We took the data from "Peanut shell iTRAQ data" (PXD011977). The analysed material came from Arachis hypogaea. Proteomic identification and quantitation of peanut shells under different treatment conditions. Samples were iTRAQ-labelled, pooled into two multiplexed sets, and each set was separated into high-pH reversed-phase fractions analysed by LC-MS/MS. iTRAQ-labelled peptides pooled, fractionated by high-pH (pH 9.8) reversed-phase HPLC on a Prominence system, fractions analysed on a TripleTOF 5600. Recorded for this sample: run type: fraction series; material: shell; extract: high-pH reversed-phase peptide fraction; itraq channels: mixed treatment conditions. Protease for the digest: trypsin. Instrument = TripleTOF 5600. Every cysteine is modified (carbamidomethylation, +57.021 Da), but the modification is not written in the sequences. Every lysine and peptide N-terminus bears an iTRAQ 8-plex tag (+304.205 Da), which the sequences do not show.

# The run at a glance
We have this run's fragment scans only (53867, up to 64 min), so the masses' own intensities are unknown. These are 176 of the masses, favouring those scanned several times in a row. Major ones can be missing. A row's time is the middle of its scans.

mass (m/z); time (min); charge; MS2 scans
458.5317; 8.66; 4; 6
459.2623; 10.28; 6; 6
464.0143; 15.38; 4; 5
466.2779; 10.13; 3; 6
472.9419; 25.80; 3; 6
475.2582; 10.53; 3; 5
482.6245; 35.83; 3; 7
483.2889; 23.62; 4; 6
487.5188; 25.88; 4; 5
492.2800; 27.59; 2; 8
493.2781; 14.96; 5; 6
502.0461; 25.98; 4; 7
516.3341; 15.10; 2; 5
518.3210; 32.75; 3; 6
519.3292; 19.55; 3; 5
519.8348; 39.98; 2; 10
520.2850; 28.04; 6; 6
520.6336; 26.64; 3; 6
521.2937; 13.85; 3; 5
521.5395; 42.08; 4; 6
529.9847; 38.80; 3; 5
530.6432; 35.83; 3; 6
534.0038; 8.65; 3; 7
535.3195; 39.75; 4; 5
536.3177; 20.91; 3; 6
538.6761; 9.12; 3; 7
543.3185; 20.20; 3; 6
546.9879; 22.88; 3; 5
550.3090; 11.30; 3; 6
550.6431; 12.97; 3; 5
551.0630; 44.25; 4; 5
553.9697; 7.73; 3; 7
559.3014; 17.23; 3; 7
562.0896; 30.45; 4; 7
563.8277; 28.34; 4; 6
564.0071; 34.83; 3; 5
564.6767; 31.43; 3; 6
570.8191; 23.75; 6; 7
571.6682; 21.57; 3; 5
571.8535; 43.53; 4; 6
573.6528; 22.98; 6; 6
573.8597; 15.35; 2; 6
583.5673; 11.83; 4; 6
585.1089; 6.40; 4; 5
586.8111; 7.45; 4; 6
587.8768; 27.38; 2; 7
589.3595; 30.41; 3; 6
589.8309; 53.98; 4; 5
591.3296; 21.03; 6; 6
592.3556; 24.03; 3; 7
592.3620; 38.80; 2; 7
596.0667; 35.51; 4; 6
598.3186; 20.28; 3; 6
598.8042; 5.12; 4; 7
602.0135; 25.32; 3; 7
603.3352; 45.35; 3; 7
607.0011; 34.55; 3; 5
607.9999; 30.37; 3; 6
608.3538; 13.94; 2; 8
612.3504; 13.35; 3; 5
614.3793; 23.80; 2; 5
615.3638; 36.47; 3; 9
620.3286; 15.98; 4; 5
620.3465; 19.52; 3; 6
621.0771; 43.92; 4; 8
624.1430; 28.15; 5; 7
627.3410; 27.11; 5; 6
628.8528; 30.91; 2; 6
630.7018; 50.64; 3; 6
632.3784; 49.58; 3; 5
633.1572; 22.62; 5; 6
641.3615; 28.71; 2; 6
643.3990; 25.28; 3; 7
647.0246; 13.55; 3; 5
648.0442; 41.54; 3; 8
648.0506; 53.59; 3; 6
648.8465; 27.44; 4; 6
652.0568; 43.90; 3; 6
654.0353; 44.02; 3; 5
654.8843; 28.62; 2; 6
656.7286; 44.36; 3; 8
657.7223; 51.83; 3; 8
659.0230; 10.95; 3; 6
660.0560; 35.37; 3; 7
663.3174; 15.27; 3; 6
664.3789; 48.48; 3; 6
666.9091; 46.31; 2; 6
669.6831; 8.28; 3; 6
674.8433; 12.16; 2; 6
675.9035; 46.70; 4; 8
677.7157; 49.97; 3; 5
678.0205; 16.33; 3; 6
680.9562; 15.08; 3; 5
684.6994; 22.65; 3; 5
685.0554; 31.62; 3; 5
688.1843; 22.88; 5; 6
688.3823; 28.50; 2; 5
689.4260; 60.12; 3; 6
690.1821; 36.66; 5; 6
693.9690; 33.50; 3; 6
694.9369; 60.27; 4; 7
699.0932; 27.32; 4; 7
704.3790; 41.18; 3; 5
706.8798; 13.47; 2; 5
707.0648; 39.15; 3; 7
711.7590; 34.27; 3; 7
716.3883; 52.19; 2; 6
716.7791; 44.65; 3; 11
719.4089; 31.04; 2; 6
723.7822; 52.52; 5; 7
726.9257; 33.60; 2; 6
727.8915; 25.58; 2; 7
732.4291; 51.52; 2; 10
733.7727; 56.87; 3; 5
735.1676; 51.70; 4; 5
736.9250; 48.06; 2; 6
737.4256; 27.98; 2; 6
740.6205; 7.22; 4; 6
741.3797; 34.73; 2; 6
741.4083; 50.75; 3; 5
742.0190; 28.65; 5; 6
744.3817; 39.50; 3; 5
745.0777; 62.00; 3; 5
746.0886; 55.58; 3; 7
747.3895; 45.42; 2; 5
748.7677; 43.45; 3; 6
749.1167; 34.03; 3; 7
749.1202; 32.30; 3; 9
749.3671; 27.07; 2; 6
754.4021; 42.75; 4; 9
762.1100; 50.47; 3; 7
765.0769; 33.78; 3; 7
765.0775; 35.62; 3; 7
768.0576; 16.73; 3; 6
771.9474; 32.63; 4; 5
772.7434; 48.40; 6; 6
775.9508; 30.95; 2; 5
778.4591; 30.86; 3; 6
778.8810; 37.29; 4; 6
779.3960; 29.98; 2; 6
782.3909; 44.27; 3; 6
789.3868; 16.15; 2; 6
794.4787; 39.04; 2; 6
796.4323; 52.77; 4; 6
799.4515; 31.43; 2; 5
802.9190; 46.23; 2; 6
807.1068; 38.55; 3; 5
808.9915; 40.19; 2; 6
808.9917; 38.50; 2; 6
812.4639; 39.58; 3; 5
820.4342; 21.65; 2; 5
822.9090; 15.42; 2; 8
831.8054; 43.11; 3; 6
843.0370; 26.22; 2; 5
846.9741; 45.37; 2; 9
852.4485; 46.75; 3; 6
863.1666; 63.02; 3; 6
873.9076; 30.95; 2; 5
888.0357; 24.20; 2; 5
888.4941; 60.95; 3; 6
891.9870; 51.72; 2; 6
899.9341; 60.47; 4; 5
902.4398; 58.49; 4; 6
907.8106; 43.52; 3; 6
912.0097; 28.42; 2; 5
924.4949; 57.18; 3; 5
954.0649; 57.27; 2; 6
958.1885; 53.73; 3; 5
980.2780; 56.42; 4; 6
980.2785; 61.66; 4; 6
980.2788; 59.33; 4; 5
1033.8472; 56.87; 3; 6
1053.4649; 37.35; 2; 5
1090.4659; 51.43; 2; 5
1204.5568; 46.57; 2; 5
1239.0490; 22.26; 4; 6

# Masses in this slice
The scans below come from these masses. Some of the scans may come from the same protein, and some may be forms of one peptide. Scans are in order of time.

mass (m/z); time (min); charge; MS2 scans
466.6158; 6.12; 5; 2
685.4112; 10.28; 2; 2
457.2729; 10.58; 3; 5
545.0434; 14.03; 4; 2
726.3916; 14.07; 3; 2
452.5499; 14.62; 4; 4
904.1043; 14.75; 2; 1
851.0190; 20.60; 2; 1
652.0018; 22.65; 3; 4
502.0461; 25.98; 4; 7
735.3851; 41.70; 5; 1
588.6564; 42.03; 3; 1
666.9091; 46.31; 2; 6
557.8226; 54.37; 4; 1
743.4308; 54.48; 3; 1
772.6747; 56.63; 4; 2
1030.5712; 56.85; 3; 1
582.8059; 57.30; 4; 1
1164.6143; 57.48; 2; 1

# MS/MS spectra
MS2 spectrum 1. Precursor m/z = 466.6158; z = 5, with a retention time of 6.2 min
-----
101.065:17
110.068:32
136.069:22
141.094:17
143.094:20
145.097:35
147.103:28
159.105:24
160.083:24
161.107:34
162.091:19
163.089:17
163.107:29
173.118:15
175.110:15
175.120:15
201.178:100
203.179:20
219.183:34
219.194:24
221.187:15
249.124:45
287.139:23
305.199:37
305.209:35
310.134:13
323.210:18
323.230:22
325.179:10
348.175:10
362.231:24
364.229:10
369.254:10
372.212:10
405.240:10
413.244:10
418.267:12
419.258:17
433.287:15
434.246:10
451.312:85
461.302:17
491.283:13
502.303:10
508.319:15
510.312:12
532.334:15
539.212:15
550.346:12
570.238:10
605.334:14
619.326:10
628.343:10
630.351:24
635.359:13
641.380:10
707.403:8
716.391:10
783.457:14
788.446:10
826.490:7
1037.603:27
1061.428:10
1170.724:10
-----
Proposed peptides: unidentified

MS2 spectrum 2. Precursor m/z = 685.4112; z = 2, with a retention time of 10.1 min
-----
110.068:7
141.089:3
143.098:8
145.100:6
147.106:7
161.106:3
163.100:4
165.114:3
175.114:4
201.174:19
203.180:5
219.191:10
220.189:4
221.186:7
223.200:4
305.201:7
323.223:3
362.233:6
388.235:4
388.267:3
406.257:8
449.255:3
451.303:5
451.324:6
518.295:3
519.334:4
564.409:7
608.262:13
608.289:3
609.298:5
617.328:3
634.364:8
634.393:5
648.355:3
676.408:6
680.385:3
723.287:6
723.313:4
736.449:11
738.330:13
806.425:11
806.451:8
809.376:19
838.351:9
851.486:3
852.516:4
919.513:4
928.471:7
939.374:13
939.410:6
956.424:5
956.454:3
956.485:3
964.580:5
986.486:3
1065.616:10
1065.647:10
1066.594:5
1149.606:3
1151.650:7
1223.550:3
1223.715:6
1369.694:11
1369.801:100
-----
Proposed peptides:
1) TIDGDLK - good
Labelled peaks:
451.32	y1
564.41	y2
736.45	y4
851.49	y5
964.58	y6
406.26	b1
519.33	b2
634.36	b3
806.43	b5
919.51	b6
676.41	precursor-H2O 2+

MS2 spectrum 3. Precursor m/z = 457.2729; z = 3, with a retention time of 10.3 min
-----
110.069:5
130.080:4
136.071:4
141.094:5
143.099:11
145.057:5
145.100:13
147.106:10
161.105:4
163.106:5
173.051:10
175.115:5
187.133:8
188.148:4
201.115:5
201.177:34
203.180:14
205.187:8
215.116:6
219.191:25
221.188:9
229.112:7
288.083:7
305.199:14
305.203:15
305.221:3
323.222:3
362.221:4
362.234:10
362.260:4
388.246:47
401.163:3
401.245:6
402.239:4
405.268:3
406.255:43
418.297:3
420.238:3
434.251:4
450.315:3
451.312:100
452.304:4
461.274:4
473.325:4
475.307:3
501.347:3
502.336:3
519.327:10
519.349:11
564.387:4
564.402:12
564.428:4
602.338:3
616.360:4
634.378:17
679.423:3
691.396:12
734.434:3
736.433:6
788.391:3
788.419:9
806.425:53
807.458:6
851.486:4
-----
Same neutral mass as scan 2, at another charge and at about the same time. Recurring here: that scan's b1, b3, b5, y1, y2 and y5.
Proposed peptides:
1) TIDGDLK - firm
Labelled peaks:
451.31	y1
564.40	y2
679.42	y3
851.49	y5
406.26	b1
519.35	b2
634.38	b3
691.40	b4
806.43	b5
616.36	b3-H2O
788.42	b5-H2O
288.08	int(DGD)

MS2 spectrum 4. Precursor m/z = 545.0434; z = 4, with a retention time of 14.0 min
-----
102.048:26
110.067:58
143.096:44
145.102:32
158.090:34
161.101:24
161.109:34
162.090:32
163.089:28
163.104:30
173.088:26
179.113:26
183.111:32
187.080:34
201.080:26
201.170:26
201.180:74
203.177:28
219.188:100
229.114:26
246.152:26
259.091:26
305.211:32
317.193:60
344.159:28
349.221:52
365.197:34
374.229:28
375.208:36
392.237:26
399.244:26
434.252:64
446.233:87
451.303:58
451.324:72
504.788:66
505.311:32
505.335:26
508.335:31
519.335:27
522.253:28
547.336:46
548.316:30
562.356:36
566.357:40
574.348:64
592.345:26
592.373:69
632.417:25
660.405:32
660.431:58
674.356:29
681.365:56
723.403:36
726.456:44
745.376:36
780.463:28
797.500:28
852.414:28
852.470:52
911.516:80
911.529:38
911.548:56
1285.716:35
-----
Proposed peptides:
1) ELIHNPPPTEAEVEAAR - firm
Labelled peaks:
246.15	y2
317.19	y3
446.23	y4
674.36	y6
745.38	y7
434.25	b1
547.34	b2
660.43	b3
399.24	b4 2+
911.53	b5
504.79	b6 2+
158.09	y1-NH3
1285.72	b9-H2O
519.34	a2
632.42	a3
522.25	int(PPPTE)
305.21	whole tag

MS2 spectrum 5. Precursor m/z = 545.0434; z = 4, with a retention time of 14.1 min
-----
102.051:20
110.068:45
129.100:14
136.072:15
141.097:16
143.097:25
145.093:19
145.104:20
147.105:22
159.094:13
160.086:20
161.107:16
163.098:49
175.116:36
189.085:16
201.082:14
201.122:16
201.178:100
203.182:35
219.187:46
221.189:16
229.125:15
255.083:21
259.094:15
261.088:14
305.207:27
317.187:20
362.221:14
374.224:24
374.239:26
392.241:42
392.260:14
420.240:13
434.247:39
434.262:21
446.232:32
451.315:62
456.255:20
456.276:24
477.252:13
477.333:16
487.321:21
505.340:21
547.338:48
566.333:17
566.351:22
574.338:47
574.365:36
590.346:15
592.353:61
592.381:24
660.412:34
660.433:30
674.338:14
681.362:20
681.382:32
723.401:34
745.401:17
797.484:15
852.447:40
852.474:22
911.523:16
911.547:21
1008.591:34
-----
Same precursor as scan 4 and at about the same time. Shared peaks include scan 4's b1, b2, b3, b5, y3 and y4.
Proposed peptides:
1) ELIHNPPPTEAEVEAAR - firm
Labelled peaks:
175.12	y1
317.19	y3
446.23	y4
674.34	y6
434.26	b1
547.34	b2
660.43	b3
797.48	b4
911.52	b5
1008.59	b6
229.13	y2-NH3

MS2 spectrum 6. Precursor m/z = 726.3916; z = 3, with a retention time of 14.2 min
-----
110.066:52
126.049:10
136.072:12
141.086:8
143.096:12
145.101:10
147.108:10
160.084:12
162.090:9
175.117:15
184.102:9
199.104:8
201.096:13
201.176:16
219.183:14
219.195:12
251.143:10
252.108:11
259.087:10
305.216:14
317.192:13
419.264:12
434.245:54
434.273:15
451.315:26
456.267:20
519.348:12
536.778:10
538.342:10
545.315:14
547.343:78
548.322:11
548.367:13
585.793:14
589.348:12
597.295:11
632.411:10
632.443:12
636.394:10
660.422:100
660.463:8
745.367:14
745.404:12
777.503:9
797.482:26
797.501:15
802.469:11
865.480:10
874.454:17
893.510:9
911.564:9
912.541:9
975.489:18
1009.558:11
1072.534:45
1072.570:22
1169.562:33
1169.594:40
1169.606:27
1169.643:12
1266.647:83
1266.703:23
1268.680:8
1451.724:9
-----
Same neutral mass as scan 4, at another charge and at about the same time. Recurring here: that scan's b2, b3 and y3.
Proposed peptides:
1) ELIHNPPPTEAEVEAAR - firm
Labelled peaks:
175.12	y1
317.19	y3
545.32	y5
975.49	y9
1072.53	y10
536.78	y10 2+
1169.59	y11
1266.65	y12
547.34	b2
660.42	b3
797.48	b4
456.27	b5 2+
893.51	b5-H2O
519.35	a2
632.44	a3
305.22	whole tag

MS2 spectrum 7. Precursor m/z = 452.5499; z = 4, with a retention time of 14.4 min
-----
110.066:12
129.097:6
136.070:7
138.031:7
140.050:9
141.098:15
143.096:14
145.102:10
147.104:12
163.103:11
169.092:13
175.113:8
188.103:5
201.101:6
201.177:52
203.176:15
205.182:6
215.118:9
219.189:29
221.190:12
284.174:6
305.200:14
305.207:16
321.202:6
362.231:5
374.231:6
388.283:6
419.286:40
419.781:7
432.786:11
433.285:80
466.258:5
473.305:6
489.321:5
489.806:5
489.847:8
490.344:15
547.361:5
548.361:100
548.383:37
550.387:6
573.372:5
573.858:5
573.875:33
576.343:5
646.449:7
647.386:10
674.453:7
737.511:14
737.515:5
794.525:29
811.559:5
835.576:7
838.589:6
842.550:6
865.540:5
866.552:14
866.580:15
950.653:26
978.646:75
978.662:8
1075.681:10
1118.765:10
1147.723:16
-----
Proposed peptides:
1) KGAIPALPK - firm
Labelled peaks:
548.36	y2
737.51	b1
794.53	b2
433.29	b3 2+
978.66	b4
1075.68	b5
573.88	b6 2+
950.65	a4

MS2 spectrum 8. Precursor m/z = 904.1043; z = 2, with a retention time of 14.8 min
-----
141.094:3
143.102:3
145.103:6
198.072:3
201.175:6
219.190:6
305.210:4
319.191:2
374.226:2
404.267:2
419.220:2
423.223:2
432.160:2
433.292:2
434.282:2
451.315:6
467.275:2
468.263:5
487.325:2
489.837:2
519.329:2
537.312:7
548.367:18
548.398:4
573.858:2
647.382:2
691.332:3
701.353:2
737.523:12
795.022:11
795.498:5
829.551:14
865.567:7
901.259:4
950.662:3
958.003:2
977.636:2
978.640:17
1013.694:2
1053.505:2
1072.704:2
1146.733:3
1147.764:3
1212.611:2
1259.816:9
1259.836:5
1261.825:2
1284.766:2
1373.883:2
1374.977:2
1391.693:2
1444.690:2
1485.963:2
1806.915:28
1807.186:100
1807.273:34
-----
Same neutral mass as scan 7, at another charge and at about the same time. The peaks in common include scan 7's b1, b4 and y2.
Proposed peptides:
1) KGAIPALPK - firm
Labelled peaks:
451.32	y1
548.37	y2
829.55	y5
737.52	b1
865.57	b3
978.64	b4
489.84	b4 2+
1146.73	b6
1259.84	b7
434.28	y1-NH3
1807.19	precursor
305.21	whole tag

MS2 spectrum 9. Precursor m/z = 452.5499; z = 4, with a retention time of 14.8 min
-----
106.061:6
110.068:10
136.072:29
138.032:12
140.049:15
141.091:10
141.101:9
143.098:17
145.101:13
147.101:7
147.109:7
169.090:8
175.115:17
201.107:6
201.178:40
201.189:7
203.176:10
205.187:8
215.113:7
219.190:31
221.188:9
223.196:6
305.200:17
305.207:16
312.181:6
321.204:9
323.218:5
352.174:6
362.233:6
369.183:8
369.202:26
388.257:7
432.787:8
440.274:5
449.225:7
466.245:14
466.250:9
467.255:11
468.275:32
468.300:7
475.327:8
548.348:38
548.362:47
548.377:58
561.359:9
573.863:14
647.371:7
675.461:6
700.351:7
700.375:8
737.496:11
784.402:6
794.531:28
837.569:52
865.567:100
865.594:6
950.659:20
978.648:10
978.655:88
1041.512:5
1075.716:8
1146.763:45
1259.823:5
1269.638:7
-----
The same neutral mass as scan 8, in a different charge state and at about the same time. Shared peaks include scan 8's b3, b4, b7 and y2.
Proposed peptides:
1) KGAIPALPK - good
Labelled peaks:
548.38	y2
794.53	b2
865.57	b3
978.66	b4
1075.72	b5
1146.76	b6
1259.82	b7
837.57	a3
950.66	a4

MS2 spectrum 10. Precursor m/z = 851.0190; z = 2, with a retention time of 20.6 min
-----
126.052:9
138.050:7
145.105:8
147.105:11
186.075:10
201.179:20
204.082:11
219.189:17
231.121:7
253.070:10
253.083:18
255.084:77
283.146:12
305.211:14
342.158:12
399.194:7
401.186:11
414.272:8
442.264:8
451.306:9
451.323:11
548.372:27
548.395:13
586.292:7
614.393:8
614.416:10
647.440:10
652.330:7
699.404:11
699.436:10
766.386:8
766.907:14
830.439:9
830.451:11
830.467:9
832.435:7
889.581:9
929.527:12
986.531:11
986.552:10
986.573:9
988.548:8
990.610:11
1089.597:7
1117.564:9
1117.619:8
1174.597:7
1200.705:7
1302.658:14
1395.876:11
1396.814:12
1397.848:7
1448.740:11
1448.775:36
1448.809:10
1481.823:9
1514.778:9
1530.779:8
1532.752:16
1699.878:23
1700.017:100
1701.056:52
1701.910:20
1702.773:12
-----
Proposed peptides:
1) PVIVYNYPK - fair
Labelled peaks:
451.32	y1
548.37	y2
988.55	y5
1200.71	y7
614.42	b3
990.61	b6

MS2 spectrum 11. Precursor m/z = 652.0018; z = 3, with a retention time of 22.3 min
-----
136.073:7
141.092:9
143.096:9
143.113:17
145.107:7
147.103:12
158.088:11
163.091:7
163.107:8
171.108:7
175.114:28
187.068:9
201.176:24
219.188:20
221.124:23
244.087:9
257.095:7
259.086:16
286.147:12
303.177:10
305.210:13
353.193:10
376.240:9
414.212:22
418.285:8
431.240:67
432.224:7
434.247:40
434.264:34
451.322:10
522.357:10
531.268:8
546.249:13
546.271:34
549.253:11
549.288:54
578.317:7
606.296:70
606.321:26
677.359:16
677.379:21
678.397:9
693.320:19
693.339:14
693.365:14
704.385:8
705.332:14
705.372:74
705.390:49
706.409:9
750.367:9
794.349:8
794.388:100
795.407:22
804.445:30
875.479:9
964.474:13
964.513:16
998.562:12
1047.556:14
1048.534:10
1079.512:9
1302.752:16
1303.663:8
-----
Proposed peptides:
1) EN[Deamidated]GVVADGITFDQGAR - firm
Labelled peaks:
303.18	y3
431.24	y4
546.27	y5
693.34	y6
794.39	y7
964.47	y9
1079.51	y10
434.25	b1
549.29	b2
606.30	b3
705.37	b4
804.45	b5
875.48	b6
286.15	y3-NH3
414.21	y4-NH3
531.27	b2-H2O
578.32	a3
677.38	a4

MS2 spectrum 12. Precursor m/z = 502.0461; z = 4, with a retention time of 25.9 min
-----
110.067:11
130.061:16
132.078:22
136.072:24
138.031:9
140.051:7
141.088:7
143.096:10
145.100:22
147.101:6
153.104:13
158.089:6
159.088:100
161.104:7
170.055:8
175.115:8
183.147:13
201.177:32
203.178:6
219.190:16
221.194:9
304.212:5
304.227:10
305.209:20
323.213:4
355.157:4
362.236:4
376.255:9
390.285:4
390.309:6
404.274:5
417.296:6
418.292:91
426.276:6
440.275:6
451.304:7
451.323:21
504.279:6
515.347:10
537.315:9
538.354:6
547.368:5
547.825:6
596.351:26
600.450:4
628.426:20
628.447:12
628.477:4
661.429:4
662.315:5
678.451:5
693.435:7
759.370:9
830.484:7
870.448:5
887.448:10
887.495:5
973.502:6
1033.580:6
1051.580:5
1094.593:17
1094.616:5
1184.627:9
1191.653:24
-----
Proposed peptides:
1) LPLWPSAEEARK - firm
Labelled peaks:
451.32	y1
304.21	y2 2+
678.45	y3
1094.62	y7
1191.65	y8
418.29	b1
515.35	b2
628.43	b3
661.43	y3-NH3
159.09	immonium W
305.21	whole tag

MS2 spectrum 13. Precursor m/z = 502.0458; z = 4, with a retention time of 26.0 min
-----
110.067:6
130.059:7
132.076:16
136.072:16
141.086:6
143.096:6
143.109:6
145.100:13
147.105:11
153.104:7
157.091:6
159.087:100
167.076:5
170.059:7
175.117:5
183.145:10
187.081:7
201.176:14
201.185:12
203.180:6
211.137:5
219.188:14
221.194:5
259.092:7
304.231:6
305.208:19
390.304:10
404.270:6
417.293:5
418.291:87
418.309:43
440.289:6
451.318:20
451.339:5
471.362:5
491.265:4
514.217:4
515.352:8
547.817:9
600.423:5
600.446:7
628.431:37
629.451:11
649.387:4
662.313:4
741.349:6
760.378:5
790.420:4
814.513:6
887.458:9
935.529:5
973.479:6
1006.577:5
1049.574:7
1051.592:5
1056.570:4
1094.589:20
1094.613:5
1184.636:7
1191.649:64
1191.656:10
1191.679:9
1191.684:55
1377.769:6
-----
The same precursor as scan 12 and at about the same time. The peaks in common include that scan's b1, b2, b3, y1, y7 and y8.
Proposed peptides:
1) LPLWPSAEEARK - firm
Labelled peaks:
451.32	y1
1094.61	y7
547.82	y7 2+
1191.66	y8
1377.77	y9
418.29	b1
515.35	b2
628.43	b3
814.51	b4
390.30	a1
600.45	a3
514.22	int(PSAEE)

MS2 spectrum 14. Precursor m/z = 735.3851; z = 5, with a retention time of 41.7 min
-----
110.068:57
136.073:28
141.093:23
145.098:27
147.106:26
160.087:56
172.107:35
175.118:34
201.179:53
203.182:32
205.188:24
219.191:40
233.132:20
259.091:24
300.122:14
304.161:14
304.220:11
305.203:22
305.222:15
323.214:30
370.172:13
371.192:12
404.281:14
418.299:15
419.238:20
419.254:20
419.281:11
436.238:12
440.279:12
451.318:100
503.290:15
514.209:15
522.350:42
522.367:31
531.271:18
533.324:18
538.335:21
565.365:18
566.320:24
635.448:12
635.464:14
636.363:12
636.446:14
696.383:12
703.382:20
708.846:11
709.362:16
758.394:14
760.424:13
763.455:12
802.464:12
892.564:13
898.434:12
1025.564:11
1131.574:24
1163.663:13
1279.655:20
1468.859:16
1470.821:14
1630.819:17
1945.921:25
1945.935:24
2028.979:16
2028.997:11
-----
Proposed peptides:
1) NFHGSVDAFHVN[Deamidated]TVDTTGAGDSFVGSLLAK - tentative
2) NFHGSVDAFHVNTVDTTGAGDSFVGSLLAK at M+1 - speculative
Labelled peaks (top candidate):
451.32	y1
522.35	y2
635.45	y3
892.56	y6
1468.86	y12
419.25	b1
566.32	b2
703.38	b3
531.27	b7 2+
1279.66	b9
708.85	b10 2+
758.39	b11 2+
1630.82	b12
1945.94	b15
2028.98	b16-H2O
538.34	a2

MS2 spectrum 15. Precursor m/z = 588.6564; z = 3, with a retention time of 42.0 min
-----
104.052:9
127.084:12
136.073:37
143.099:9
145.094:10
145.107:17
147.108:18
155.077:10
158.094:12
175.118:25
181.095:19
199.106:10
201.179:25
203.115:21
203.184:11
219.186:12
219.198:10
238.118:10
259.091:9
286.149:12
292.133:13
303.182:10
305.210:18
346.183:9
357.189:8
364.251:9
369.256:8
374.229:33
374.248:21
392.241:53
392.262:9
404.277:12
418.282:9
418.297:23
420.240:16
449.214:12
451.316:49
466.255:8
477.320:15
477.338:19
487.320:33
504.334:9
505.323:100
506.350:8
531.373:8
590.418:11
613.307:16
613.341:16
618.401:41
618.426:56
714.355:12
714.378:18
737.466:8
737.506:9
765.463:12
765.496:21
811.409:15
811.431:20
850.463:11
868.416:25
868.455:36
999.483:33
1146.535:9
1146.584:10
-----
Proposed peptides:
1) SLIFMGPTFYQR - firm
Labelled peaks:
175.12	y1
303.18	y2
613.31	y4
714.36	y5
811.41	y6
868.42	y7
999.48	y8
1146.54	y9
392.24	b1
505.32	b2
618.40	b3
765.50	b4
158.09	y1-NH3
286.15	y2-NH3
449.21	y3-NH3
487.32	b2-H2O
364.25	a1
477.34	a2
590.42	a3
181.10	int(PT-H2O)
199.11	int(PT)
104.05	immonium M
136.07	immonium Y
305.21	whole tag

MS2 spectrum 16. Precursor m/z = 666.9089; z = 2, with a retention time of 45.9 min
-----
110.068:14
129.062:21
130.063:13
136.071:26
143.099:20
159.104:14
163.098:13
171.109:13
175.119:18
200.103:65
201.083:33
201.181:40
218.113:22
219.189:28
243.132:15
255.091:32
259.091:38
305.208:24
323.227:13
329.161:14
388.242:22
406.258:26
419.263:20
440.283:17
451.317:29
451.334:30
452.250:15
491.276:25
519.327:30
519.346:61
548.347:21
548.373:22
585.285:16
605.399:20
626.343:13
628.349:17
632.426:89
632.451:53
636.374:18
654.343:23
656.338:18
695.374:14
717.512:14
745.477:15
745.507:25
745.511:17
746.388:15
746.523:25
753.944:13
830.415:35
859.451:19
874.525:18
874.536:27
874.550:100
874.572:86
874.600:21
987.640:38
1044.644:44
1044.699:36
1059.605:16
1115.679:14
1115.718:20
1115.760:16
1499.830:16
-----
Proposed peptides:
1) TLLLELGAQA - firm
Labelled peaks:
218.11	y2
406.26	b1
519.35	b2
632.43	b3
745.51	b4
874.55	b5
987.64	b6
1044.64	b7
1115.68	b8
200.10	y2-H2O
201.08	y2-NH3
717.51	a4

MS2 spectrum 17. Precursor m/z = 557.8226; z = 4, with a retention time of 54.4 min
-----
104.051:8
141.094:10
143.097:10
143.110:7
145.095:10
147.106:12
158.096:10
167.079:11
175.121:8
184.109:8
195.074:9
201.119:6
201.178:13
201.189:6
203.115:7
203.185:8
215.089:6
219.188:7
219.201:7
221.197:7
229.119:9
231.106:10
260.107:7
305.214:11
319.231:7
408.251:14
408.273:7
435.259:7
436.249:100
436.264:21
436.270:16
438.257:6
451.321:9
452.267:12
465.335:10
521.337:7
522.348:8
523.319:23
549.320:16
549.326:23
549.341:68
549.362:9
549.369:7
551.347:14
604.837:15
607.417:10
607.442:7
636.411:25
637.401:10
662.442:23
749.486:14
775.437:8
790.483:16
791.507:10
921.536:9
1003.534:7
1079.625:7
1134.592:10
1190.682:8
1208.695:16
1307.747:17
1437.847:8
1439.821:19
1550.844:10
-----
Proposed peptides:
1) MLIQMVETELEKR - firm
Labelled peaks:
175.12	y1
607.42	y2
1079.63	y6
1208.70	y7
604.84	y7 2+
1307.75	y8
436.25	b1
549.34	b2
790.48	b4
921.54	b5
1190.68	y7-H2O
408.25	a1
521.34	a2
104.05	immonium M
305.21	whole tag

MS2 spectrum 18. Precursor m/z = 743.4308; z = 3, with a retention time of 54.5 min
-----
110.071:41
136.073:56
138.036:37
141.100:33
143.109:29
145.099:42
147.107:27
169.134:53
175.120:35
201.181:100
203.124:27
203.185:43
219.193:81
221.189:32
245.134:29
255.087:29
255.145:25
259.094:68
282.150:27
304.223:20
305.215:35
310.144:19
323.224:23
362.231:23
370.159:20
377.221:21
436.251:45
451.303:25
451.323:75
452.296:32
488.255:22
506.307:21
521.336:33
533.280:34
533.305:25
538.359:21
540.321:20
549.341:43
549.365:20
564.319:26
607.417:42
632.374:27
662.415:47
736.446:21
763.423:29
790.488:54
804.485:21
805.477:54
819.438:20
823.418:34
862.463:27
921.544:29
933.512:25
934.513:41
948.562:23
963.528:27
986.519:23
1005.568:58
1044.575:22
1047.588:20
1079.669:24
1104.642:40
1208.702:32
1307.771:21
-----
The same neutral mass as scan 17, at another charge and at about the same time. Recurring here: that scan's b1, b2, b4, y1, y2, y7 and y8.
Proposed peptides:
1) MLIQMVETELEKR - firm
Labelled peaks:
175.12	y1
607.42	y2
540.32	y6 2+
1208.70	y7
1307.77	y8
436.25	b1
549.34	b2
662.42	b3
790.49	b4
521.34	a2
305.22	whole tag

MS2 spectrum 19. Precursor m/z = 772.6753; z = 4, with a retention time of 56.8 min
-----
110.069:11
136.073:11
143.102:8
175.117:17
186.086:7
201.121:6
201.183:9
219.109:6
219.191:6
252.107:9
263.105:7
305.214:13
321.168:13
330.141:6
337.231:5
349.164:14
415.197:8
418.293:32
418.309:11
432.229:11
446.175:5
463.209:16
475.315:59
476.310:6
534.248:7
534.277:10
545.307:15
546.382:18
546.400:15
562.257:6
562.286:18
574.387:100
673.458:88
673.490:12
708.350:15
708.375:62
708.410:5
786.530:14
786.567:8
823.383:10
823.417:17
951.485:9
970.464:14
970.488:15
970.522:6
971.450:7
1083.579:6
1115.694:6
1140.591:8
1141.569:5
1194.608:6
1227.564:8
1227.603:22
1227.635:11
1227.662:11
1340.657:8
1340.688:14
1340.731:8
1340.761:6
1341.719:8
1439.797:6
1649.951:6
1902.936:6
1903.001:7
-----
Proposed peptides:
1) IGVVLSGGQAPGGHNVISGIFDYLQER - firm
Labelled peaks:
175.12	y1
545.31	y4
708.38	y5
823.38	y6
970.46	y7
1140.59	y9
1227.60	y10
1340.69	y11
951.49	y17 2+
418.29	b1
475.32	b2
574.39	b3
673.46	b4
786.53	b5
1115.69	b9
1340.76	b12
415.20	y3-NH3
546.40	a3
186.09	int(GQ)
252.11	int(HN)
263.11	int(FD)
330.14	int(SGGQ)
349.16	int(PGGH)
110.07	immonium H
136.07	immonium Y
305.21	whole tag

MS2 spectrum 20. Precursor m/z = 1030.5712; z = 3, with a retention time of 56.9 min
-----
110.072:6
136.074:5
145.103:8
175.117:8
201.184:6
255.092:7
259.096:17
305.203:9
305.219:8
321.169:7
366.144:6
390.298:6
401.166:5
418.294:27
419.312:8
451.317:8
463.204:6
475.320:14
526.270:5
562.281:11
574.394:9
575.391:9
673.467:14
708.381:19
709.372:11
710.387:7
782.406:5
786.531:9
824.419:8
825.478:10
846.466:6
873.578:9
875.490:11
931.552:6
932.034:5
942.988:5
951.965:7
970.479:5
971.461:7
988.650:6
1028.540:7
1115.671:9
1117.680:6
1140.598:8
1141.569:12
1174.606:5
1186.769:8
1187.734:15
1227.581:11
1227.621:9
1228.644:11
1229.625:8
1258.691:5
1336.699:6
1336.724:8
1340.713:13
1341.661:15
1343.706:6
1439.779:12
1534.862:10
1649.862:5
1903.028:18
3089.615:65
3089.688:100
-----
Proposed peptides:
1) IGVVLSGGQAPGGHNVISGIFDYLQER at M+2 - tentative
2) IGVVLSGGQAPGGHN[Deamidated]VISGIFDYLQER at M+1 - tentative
Labelled peaks (top candidate):
175.12	y1
708.38	y5
970.48	y7
1227.58	y10
1439.78	y12
418.29	b1
475.32	b2
574.39	b3
673.47	b4
786.53	b5
873.58	b6
1115.67	b9
1534.86	b14
562.28	y9-NH3 2+
390.30	a1
463.20	int(PGGHN)
110.07	immonium H
136.07	immonium Y

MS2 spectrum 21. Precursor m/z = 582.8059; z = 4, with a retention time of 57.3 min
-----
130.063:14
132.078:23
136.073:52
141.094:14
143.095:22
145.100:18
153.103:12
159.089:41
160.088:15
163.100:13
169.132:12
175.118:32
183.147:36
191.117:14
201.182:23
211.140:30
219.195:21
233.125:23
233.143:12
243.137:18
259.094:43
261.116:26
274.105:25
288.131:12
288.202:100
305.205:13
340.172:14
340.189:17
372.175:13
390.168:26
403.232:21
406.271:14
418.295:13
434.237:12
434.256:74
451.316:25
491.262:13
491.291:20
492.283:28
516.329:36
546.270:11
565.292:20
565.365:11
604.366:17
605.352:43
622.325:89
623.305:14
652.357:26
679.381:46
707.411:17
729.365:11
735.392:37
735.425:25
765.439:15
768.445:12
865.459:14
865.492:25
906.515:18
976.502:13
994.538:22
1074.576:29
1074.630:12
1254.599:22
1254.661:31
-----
Proposed peptides:
1) EMGLPLEPYEWYLDLR - firm
Labelled peaks:
175.12	y1
288.20	y2
403.23	y3
679.38	y5
340.19	y5 2+
865.46	y6
1254.60	y9
434.26	b1
565.29	b2
622.33	b3
735.39	b4
1074.58	b7
976.50	y7-H2O

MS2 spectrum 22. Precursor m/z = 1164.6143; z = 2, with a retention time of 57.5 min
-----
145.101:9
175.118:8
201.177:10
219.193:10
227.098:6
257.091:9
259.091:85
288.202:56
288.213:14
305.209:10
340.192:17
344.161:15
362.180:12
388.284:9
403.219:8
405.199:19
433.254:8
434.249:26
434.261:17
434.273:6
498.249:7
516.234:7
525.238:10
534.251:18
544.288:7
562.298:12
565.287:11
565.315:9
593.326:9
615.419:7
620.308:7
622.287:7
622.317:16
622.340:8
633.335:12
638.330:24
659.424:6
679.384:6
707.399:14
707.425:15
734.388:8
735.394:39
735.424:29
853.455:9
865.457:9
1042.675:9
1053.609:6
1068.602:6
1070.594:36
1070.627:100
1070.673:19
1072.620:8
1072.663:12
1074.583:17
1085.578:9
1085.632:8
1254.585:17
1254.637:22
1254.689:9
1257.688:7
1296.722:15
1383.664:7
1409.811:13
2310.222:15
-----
The same neutral mass as scan 21, at another charge and at about the same time. The peaks in common include that scan's b2, b3, b4, b7, y1, y2, y5 and y6.
Proposed peptides:
1) EMGLPLEPYEWYLDLR - firm
Labelled peaks:
175.12	y1
288.20	y2
679.38	y5
865.46	y6
1254.64	y9
1383.66	y10
434.26	b1
565.29	b2
622.32	b3
735.39	b4
1074.58	b7

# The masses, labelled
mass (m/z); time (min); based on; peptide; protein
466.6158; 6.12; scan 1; unknown; -
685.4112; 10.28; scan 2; TIDGDLK; PFP-BETA
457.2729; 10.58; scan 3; TIDGDLK; PFP-BETA
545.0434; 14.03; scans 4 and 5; ELIHNPPPTEAEVEAAR; a variant or close relative of asparagine--tRNA ligase (A0A444YZE4)
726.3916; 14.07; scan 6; ELIHNPPPTEAEVEAAR; a variant or close relative of asparagine--tRNA ligase (A0A444YZE4)
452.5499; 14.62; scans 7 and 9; KGAIPALPK; fructokinase (A0A445BV50)
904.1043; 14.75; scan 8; KGAIPALPK; fructokinase (A0A445BV50)
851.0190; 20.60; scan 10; PVIVYNYPK (uncertain); asparagine--tRNA ligase (A0A444YZE4), if the peptide is right
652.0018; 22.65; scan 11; EN[Deamidated]GVVADGITFDQGAR; fructokinase (A0A445BV50)
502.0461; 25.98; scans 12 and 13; LPLWPSAEEARK; fructokinase (A0A445BV50)
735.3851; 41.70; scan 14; NFHGSVDAFHVN[Deamidated]TVDTTGAGDSFVGSLLAK (only a guess); fructokinase (A0A445BV50), if the peptide is right
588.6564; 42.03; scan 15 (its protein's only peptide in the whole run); SLIFMGPTFYQR; DNA-directed RNA polymerase subunit beta (A0A444X610) (rests on one peptide)
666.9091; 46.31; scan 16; TLLLELGAQA; PFP-BETA
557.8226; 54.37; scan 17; MLIQMVETELEKR; PFP-BETA
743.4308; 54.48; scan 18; MLIQMVETELEKR; PFP-BETA
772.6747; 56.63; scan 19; IGVVLSGGQAPGGHNVISGIFDYLQER; PFP-BETA
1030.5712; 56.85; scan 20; IGVVLSGGQAPGGHNVISGIFDYLQER at M+2 (uncertain); PFP-BETA
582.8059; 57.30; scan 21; EMGLPLEPYEWYLDLR; asparagine--tRNA ligase (A0A444YZE4)
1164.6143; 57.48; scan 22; EMGLPLEPYEWYLDLR; asparagine--tRNA ligase (A0A444YZE4)

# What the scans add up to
- Scans 2, 3, 16, 17, 18, 19 and 20: 4 peptides of Pyrophosphate--fructose 6-phosphate 1-phosphotransferase subunit beta (PFP-BETA, A0A445EL27). These scans cover residues 99-125, 228-234, 410-422 and 559-568 of its 568 residues.
- Scans 4, 5, 6, 21 and 22: 2 peptides of asparagine--tRNA ligase (Ahy_B05g074639, A0A444YZE4) or of its close relatives. Scan 10 may belong here too.
- Scans 7, 8, 9, 11, 12 and 13: 3 peptides of fructokinase (Ahy_A08g039047, A0A445BV50). These scans cover residues 83-98, 180-191 and 311-319 of its 330 residues. Scan 14 may belong here too.